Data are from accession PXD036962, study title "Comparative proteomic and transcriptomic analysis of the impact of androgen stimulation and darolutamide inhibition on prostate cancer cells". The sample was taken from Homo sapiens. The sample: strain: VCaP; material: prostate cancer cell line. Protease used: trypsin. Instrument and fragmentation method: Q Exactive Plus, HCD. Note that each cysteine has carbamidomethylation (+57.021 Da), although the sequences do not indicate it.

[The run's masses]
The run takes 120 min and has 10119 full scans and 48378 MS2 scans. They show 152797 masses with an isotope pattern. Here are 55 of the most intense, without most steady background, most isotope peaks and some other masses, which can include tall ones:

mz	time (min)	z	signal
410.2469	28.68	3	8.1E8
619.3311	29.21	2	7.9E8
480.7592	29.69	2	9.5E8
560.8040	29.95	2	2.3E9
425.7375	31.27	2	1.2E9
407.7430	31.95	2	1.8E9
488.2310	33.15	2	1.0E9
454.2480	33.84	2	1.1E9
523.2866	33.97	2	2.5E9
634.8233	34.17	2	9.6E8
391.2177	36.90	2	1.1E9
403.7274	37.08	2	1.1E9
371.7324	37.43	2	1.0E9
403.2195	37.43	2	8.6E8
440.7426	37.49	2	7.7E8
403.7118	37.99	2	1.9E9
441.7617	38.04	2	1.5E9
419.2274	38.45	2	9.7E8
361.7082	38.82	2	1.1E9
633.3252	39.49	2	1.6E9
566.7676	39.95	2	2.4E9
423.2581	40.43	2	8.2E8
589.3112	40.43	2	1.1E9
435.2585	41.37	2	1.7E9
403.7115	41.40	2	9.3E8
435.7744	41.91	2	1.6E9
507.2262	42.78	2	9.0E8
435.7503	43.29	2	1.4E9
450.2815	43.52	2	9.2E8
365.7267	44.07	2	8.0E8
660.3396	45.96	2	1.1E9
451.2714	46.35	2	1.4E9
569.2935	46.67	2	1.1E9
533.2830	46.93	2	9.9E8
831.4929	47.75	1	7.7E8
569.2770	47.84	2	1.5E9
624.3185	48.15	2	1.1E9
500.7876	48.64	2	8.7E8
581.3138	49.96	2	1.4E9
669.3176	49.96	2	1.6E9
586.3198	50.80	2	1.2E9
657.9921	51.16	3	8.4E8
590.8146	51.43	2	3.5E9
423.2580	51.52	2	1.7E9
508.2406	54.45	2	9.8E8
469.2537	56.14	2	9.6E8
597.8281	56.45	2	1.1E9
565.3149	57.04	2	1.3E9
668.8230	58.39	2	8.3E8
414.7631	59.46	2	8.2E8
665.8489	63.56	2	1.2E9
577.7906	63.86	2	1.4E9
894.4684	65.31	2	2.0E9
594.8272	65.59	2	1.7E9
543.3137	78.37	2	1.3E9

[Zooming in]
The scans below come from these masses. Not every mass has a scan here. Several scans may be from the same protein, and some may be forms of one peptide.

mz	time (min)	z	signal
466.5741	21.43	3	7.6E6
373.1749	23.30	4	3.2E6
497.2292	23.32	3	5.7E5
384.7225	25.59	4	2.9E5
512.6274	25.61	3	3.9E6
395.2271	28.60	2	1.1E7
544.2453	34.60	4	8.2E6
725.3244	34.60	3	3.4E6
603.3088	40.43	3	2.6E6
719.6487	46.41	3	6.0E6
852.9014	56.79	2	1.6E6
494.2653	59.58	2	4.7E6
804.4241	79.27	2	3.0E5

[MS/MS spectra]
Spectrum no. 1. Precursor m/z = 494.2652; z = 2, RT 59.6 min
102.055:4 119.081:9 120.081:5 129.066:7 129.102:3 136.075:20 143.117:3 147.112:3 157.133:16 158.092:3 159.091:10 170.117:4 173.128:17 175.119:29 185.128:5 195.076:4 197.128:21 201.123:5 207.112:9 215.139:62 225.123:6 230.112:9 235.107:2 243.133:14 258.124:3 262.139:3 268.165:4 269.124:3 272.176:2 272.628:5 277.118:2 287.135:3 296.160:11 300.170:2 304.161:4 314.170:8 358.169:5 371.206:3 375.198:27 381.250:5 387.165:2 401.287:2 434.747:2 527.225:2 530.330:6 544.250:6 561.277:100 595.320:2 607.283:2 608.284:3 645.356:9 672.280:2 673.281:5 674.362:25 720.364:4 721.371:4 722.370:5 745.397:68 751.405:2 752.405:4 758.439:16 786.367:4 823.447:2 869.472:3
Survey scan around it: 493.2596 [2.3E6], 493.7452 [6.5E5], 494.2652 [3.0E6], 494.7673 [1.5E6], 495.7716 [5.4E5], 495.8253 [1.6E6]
Explained peaks:
m/z 175.119: y1 +R
m/z 304.161: y2 +E
m/z 375.198: y3 +A
m/z 561.277: y4 +W
m/z 674.362: y5 +I
m/z 745.397: y6 +A
m/z 243.133: b2 +EI
m/z 314.170: b3 +A
m/z 158.092: y1-NH3
m/z 287.135: y2-NH3
m/z 358.169: y3-NH3
m/z 544.250: y4-NH3
m/z 272.628: y4-NH3++
m/z 225.123: b2-H2O
m/z 296.160: b3-H2O
m/z 595.320: b5-H2O
m/z 102.055: a1
m/z 215.139: a2
m/z 157.133: int. IA-CO
m/z 185.128: int. IA
m/z 258.124: int. WA
m/z 272.176: int. IW-CO
m/z 300.170: int. IW
m/z 371.206: int. AIW
m/z 387.165: int. WAE
m/z 159.091: imm(W)
Top hit: EIAIWAER (prob. 99%)
Protein: Tudor domain-containing protein 1 (TDRD1, Q9BXT4)
Probable second peptide in the scan: TQIDELLR [z=2] - b2 230.112, y3 401.287, y4 530.330, y5 645.356, y6 758.439

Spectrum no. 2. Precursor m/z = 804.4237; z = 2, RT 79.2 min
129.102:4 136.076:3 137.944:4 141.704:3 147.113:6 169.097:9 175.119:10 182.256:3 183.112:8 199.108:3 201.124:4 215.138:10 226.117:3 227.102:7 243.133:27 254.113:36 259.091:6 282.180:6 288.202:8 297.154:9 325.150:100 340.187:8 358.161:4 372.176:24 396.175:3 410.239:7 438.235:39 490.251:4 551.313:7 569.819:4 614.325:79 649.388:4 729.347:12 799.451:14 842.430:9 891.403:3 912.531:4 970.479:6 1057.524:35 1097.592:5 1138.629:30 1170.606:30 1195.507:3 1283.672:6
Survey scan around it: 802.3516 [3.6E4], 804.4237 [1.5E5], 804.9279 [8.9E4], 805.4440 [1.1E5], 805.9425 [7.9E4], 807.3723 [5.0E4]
Explained peaks:
m/z 175.119: y1 +R
m/z 614.325: y5
m/z 729.347: y6 +D
m/z 842.430: y7 +L
m/z 970.479: y8 +Q
m/z 1057.524: y9 +S
m/z 1170.606: y10 +I
m/z 1283.672: y11 +I
m/z 254.113: b2 +[Formyl]-QP
m/z 325.150: b3 +A
m/z 438.235: b4 +I
m/z 551.313: b5 +I
m/z 226.117: a2
m/z 297.154: a3
m/z 410.239: a4
m/z 169.097: int. PA
m/z 183.112: int. IS-H2O
m/z 201.124: int. IS
m/z 282.180: int. PAI
Top hit: [Formyl]-QPAIISQLDPVNER (prob. 90%)
Protein: ATP-dependent RNA helicase A (DHX9, Q08211)

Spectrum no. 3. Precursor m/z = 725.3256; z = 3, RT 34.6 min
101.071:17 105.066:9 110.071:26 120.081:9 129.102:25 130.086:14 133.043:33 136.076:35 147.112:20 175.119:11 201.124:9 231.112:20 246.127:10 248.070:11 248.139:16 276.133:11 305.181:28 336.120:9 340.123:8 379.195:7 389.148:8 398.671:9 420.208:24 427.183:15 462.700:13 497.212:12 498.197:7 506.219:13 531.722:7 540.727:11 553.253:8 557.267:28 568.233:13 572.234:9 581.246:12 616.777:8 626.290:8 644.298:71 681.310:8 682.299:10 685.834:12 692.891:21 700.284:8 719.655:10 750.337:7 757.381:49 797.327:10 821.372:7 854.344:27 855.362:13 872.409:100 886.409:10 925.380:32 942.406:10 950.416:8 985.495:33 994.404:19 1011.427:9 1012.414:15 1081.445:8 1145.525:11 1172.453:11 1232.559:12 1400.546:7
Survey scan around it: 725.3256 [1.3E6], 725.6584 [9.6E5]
Explained peaks:
m/z 147.112: y1 +K
m/z 305.181: y3 +GT
m/z 420.208: y4 +D
m/z 557.267: y5 +H
m/z 644.298: y6 +S
m/z 757.381: y7 +I
m/z 379.195: y7++
m/z 872.409: y8 +D
m/z 985.495: y9 +I
m/z 1145.525: y10 +C
m/z 1232.559: y11 +S
m/z 616.777: y11++
m/z 276.133: b2 +QF
m/z 942.406: b9
m/z 129.102: y1-H2O
m/z 130.086: y1-NH3
m/z 626.290: y6-H2O
m/z 581.246: b5-NH3
m/z 681.310: b6-H2O
m/z 682.299: b6-NH3
m/z 797.327: b7-NH3
m/z 398.671: b7-H2O++
m/z 854.344: b8-NH3
m/z 427.183: b8-H2O++
m/z 925.380: b9-NH3
m/z 462.700: b9-H2O++
m/z 1011.427: b10-H2O
m/z 1012.414: b10-NH3
m/z 506.219: b10-H2O++
m/z 1400.546: b13-NH3
m/z 700.284: b13-H2O++
m/z 101.071: a1
m/z 248.139: a2
m/z 201.124: int. IS
m/z 248.070: int. SC
m/z 340.123: int. SHD
m/z 389.148: int. CID
m/z 110.071: imm(H)
m/z 120.081: imm(F)
m/z 133.043: imm(C(cam))
Top hit: QFQGHTDGASCIDISHDGTK (prob. 99%)
Protein: Transducin-like enhancer protein 3 (TLE3, Q04726)

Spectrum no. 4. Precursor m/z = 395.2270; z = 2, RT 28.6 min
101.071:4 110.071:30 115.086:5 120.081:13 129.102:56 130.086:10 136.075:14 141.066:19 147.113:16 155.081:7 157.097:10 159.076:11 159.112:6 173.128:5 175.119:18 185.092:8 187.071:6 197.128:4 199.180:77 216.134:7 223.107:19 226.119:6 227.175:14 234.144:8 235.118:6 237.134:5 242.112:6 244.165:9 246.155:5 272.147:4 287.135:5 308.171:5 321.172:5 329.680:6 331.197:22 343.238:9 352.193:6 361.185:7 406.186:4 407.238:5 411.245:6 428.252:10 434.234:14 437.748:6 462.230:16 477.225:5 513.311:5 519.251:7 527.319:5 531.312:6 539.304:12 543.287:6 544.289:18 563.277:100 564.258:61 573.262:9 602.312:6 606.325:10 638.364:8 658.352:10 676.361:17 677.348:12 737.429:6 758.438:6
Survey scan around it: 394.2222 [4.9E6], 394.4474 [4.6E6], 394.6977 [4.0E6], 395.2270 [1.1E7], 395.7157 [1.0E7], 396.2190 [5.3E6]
Explained peaks:
m/z 175.119: y1 +R
m/z 361.185: y3 +EG
m/z 462.230: y4 +T
m/z 563.277: y5 +T
m/z 676.361: y6 +L
m/z 227.175: b2 +IL
m/z 223.107: y4-NH3++
m/z 658.352: y6-H2O
m/z 329.680: y6-H2O++
m/z 199.180: a2
Top hit: ILTTEGR (prob. 75%); LLTTGRE (prob. 5%)
Protein: ATP-dependent RNA helicase A (DHX9, Q08211), if the peptide is right

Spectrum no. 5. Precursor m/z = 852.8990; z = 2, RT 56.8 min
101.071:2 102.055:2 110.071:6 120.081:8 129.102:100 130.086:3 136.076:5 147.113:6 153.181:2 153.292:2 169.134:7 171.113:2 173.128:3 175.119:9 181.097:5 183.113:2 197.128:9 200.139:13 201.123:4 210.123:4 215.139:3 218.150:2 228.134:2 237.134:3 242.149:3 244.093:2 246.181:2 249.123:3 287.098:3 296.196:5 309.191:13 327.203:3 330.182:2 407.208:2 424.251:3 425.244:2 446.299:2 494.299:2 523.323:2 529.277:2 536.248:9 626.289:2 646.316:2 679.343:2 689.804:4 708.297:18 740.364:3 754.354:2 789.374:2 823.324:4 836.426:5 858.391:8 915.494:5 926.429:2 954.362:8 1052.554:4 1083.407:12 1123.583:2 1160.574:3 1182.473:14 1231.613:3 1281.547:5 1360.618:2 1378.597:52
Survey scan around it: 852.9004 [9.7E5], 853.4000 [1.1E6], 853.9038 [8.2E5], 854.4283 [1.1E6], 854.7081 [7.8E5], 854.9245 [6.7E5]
Explained peaks:
m/z 175.119: y1 +R
m/z 407.208: y3 +MT
m/z 536.248: y4 +E
m/z 708.297: y6 +GD
m/z 823.324: y7 +D
m/z 954.362: y8 +M
m/z 1083.407: y9 +E
m/z 1182.473: y10 +V
m/z 1281.547: y11 +V
m/z 1378.597: y12 +P
m/z 689.804: y12++
m/z 789.374: y14++ +AK
m/z 327.203: b3 +[Formyl]-VAK
m/z 424.251: b4 +P
m/z 523.323: b5 +V
m/z 181.097: b2-H2O
m/z 309.191: b3-H2O
m/z 171.113: a2
m/z 296.196: int. PVV
m/z 102.055: imm(E)
Top hit: [Formyl]-VAKPVVEMDGDEMTR (prob. 45%); VAK[Formyl]PVVEMDGDEMTR (prob. 45%)
Protein: Isocitrate dehydrogenase [NADP], mitochondrial (IDH2, P48735)

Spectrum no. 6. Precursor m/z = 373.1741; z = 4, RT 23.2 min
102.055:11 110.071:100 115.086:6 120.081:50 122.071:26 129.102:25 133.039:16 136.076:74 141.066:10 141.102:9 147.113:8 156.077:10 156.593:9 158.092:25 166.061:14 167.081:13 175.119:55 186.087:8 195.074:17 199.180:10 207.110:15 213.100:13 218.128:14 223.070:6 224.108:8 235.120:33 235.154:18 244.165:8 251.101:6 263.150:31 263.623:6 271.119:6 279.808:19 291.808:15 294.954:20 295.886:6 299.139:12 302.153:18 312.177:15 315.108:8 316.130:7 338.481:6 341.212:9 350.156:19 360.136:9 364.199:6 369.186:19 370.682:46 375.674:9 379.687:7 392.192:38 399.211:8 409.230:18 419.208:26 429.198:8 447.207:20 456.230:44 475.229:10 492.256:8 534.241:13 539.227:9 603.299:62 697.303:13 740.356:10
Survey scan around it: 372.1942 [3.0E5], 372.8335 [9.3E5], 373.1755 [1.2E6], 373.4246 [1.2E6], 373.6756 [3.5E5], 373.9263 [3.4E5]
Explained peaks:
m/z 175.119: y1 +R
m/z 312.177: y2 +H
m/z 156.593: y2++
m/z 399.211: y3 +S
m/z 456.230: y4 +G
m/z 603.299: y5 +F
m/z 302.153: y5++
m/z 740.356: y6 +H
m/z 370.682: y6++
m/z 419.208: y7++ +P
m/z 279.808: y7+++
m/z 166.061: b1 +[Formyl]-H
m/z 539.227: b4 +LEM
m/z 158.092: y1-NH3
m/z 235.120: int. PH
m/z 102.055: imm(E)
m/z 110.071: imm(H)
m/z 120.081: imm(F)
Top hit: [Formyl]-HLEMNPHFGSHR (prob. 90%)
Protein: ATP-dependent RNA helicase A (DHX9, Q08211)

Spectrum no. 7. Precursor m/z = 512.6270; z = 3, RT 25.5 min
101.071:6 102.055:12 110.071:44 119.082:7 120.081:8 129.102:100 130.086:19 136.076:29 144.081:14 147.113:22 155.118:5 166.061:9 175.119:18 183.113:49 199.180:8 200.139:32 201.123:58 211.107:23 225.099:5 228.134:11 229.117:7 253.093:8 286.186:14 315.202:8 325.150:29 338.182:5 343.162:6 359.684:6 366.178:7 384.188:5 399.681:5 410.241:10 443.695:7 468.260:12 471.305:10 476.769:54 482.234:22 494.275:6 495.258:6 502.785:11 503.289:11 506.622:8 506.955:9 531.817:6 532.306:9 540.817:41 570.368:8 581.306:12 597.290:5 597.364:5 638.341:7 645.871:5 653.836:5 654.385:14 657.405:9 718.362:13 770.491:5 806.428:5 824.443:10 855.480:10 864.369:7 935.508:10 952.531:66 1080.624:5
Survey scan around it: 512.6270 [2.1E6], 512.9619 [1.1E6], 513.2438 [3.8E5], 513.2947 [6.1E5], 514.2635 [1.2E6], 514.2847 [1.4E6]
Explained peaks:
m/z 147.113: y1 +K
m/z 315.202: y3 +PA
m/z 471.305: y4 +R
m/z 570.368: y5 +V
m/z 855.480: y8 +GNN
m/z 952.531: y9 +P
m/z 476.769: y9++
m/z 1080.624: y10 +K
m/z 540.817: y10++
m/z 597.364: y11++ +I
m/z 654.385: y12++ +N
m/z 229.117: b2 +EV
m/z 343.162: b3 +N
m/z 129.102: y1-H2O
m/z 130.086: y1-NH3
m/z 200.139: y2-H2O
m/z 935.508: y9-NH3
m/z 468.260: y9-NH3++
m/z 532.306: y10-NH3++
m/z 645.871: y12-NH3++
m/z 211.107: b2-H2O
m/z 325.150: b3-H2O
m/z 102.055: a1
m/z 201.123: a2
m/z 506.622: precursor-H2O+++
m/z 506.955: precursor-NH3+++
m/z 228.134: int. NI
m/z 482.234: int. PGNNV
Top hit: EVNIKPGNNVRPAK (prob. 99%)
Protein: Tudor domain-containing protein 1 (TDRD1, Q9BXT4)

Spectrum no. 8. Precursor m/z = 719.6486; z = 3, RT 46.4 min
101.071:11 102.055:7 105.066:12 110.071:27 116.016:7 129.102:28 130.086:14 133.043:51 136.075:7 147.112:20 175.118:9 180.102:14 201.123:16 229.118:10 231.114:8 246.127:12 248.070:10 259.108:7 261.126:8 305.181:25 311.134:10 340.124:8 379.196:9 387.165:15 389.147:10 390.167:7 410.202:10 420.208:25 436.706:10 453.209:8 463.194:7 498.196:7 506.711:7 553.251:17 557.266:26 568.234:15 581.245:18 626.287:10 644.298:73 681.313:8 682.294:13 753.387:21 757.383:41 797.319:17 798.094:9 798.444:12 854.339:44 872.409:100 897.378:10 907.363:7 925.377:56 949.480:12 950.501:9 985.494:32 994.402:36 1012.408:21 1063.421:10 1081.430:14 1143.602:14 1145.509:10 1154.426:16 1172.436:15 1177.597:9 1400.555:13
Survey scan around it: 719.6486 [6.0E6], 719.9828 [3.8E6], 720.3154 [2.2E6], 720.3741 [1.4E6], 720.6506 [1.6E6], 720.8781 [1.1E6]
Against scan 3, the neutral mass is about 17.03 Da lighter. Recurring here: that scan's y3, y4, y5, y6, y7, y7++, y8 and y9. Moved by the same mass: that scan's b2 to 259.108, b9 to 925.377.
Explained peaks:
m/z 147.112: y1 +K
m/z 305.181: y3 +GT
m/z 420.208: y4 +D
m/z 557.266: y5 +H
m/z 644.298: y6 +S
m/z 757.383: y7 +I
m/z 379.196: y7++
m/z 872.409: y8 +D
m/z 436.706: y8++
m/z 985.494: y9 +I
m/z 259.108: b2 +[Gln->pyro-Glu]-QF
m/z 387.165: b3 +Q
m/z 581.245: b5 +GH
m/z 682.294: b6 +T
m/z 797.319: b7 +D
m/z 854.339: b8 +G
m/z 925.377: b9 +A
m/z 463.194: b9++
m/z 1012.408: b10 +S
m/z 506.711: b10++
m/z 1172.436: b11 +C
m/z 1400.555: b13 +ID
m/z 129.102: y1-H2O
m/z 130.086: y1-NH3
m/z 626.287: y6-H2O
m/z 907.363: b9-H2O
m/z 994.402: b10-H2O
m/z 498.196: b10-NH3++
m/z 1154.426: b11-H2O
m/z 231.114: a2
m/z 553.251: a5
m/z 897.378: a9
m/z 201.123: int. IS
m/z 229.118: int. ID
m/z 248.070: int. SC
m/z 340.124: int. SHD
m/z 389.147: int. CID
m/z 453.209: int. DISH
m/z 101.071: imm(Q)
m/z 110.071: imm(H)
m/z 133.043: imm(C(cam))
Top hit: [Gln->pyro-Glu]-QFQGHTDGASCIDISHDGTK (prob. 99%)
Protein: Transducin-like enhancer protein 3 (TLE3, Q04726)

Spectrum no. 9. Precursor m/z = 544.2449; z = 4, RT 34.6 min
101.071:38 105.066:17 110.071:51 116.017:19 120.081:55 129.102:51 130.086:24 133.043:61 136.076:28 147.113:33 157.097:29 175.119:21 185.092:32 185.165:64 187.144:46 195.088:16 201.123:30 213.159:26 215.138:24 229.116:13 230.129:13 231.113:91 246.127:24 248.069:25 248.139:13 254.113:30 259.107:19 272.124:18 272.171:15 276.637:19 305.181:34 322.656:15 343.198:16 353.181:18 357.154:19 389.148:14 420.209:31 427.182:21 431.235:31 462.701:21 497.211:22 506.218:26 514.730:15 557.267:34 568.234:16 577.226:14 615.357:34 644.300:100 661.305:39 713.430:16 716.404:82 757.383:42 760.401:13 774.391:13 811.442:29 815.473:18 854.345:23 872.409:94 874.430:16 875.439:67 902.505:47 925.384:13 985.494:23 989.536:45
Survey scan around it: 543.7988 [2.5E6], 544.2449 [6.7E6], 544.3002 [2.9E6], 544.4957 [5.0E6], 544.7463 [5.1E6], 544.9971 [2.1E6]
The same neutral mass as scan 3, at another charge and at about the same time. The peaks in common include scan 3's y1, y3, y4, y5, y6, y7, y8 and y9.
Explained peaks:
m/z 147.113: y1 +K
m/z 305.181: y3 +GT
m/z 420.209: y4 +D
m/z 557.267: y5 +H
m/z 644.300: y6 +S
m/z 322.656: y6++
m/z 757.383: y7 +I
m/z 872.409: y8 +D
m/z 985.494: y9 +I
m/z 129.102: y1-H2O
m/z 130.086: y1-NH3
m/z 259.107: b2-NH3
m/z 854.345: b8-NH3
m/z 427.182: b8-H2O++
m/z 925.384: b9-NH3
m/z 462.701: b9-H2O++
m/z 506.218: b10-H2O++
m/z 101.071: a1
m/z 248.139: a2
m/z 389.148: int. CID
m/z 110.071: imm(H)
m/z 120.081: imm(F)
m/z 133.043: imm(C(cam))
Top hit: QFQGHTDGASCIDISHDGTK (prob. 90%)
Protein: Transducin-like enhancer protein 3 (TLE3, Q04726)

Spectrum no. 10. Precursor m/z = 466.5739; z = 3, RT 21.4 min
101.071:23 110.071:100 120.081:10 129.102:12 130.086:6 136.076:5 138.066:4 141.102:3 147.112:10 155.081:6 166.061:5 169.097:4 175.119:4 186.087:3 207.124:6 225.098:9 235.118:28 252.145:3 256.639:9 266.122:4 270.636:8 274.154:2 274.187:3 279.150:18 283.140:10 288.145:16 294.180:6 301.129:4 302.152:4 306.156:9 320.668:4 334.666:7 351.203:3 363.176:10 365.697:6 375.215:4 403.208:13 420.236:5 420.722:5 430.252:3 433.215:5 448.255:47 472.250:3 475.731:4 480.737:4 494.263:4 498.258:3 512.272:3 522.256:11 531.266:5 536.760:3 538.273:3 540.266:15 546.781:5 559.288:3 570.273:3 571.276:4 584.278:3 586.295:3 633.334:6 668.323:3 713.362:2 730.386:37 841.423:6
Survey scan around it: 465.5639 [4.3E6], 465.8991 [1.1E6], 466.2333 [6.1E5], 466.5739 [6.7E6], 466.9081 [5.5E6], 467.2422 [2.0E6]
Explained peaks:
m/z 147.112: y1 +K
m/z 294.180: y2 +F
m/z 351.203: y3 +G
m/z 448.255: y4 +P
m/z 633.334: y6 +GQ
m/z 730.386: y7 +P
m/z 365.697: y7++
m/z 498.258: y9++ +HQ
m/z 546.781: y10++ +P
m/z 235.118: b2 +HP
m/z 306.156: b3 +A
m/z 403.208: b4 +P
m/z 540.266: b5 +H
m/z 270.636: b5++
m/z 668.323: b6 +Q
m/z 334.666: b6++
m/z 475.731: b9++ +PGQ
m/z 129.102: y1-H2O
m/z 130.086: y1-NH3
m/z 559.288: y5-NH3
m/z 713.362: y7-NH3
m/z 841.423: y8-NH3
m/z 538.273: y10-NH3++
m/z 288.145: b3-H2O
m/z 522.256: b5-H2O
m/z 207.124: a2
m/z 375.215: a4
m/z 512.272: a5
m/z 141.102: int. PA-CO
m/z 155.081: int. PG
m/z 169.097: int. PA
m/z 186.087: int. GQ
m/z 266.122: int. HQ
m/z 283.140: int. QPG
m/z 302.152: int. PGF
m/z 363.176: int. PHQ
m/z 531.266: int. PAPHQ
m/z 584.278: int. PGQPGF
m/z 101.071: imm(Q)
m/z 110.071: imm(H)
m/z 120.081: imm(F)
Top hit: HPAPHQPGQPGFK (prob. 99%)
Protein: Transducin-like enhancer protein 3 (TLE3, Q04726)

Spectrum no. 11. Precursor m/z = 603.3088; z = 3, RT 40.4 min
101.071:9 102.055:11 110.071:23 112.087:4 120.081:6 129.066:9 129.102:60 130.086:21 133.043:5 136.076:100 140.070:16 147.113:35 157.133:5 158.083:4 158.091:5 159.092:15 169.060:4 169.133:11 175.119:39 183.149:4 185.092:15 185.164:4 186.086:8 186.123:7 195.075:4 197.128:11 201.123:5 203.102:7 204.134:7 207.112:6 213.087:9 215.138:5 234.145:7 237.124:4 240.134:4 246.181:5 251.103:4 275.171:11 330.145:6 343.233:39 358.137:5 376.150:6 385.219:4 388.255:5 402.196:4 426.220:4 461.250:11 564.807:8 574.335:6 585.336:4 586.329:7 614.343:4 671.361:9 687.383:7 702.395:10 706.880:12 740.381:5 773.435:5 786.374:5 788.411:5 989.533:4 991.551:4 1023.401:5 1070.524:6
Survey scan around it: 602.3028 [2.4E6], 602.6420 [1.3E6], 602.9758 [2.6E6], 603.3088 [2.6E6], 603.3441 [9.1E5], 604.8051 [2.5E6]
Explained peaks:
m/z 147.113: y1 +K
m/z 246.181: y2 +V
m/z 343.233: y3 +P
m/z 991.551: y8
m/z 564.807: y9++ +H
m/z 614.343: y10++ +V
m/z 671.361: y11++ +N
m/z 706.880: y12++ +A
m/z 788.411: y13++ +Y
m/z 129.102: y1-H2O
m/z 130.086: y1-NH3
m/z 213.087: b2-H2O
m/z 376.150: b3-H2O
m/z 102.055: a1
m/z 203.102: a2
m/z 158.091: int. AN-CO
m/z 169.133: int. PV-CO
m/z 186.086: int. AN
m/z 197.128: int. PV
m/z 110.071: imm(H)
m/z 136.076: imm(Y)
Top hit: ETYANVHEKDYIPVK at M+2 (prob. 99%)
Protein: Tudor domain-containing protein 1 (TDRD1, Q9BXT4)

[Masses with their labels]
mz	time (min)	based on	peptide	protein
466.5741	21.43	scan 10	HPAPHQPGQPGFK	TLE3
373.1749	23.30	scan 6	[Formyl]-HLEMNPHFGSHR	DHX9
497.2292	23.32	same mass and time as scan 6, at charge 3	[Formyl]-HLEMNPHFGSHR	DHX9
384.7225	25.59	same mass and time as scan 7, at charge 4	EVNIKPGNNVRPAK	TDRD1
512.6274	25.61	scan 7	EVNIKPGNNVRPAK	TDRD1
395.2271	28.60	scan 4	ILTTEGR (uncertain)	DHX9, if the peptide is right
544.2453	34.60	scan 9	QFQGHTDGASCIDISHDGTK	TLE3
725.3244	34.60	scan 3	QFQGHTDGASCIDISHDGTK	TLE3
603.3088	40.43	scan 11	ETYANVHEKDYIPVK at M+2	TDRD1
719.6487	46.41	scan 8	[Gln->pyro-Glu]-QFQGHTDGASCIDISHDGTK	TLE3
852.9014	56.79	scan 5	[Formyl]-VAKPVVEMDGDEMTR (site uncertain)	IDH2
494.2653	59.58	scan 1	EIAIWAER	TDRD1
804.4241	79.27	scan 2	[Formyl]-QPAIISQLDPVNER	DHX9

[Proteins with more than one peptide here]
- Scans 1, 7 and 11: 3 peptides of Tudor domain-containing protein 1 (TDRD1, Q9BXT4). These scans cover residues 125-138, 242-249 and 301-315 of its 1180 residues.
- Scans 2 and 6: 2 peptides of ATP-dependent RNA helicase A (DHX9, Q08211). These scans cover residues 669-680 and 1117-1130 of its 1270 residues. Scan 4 may belong here too.
- Scans 3, 8, 9 and 10: 2 peptides of Transducin-like enhancer protein 3 (TLE3, Q04726). These scans cover residues 7-19 and 613-632 of its 772 residues.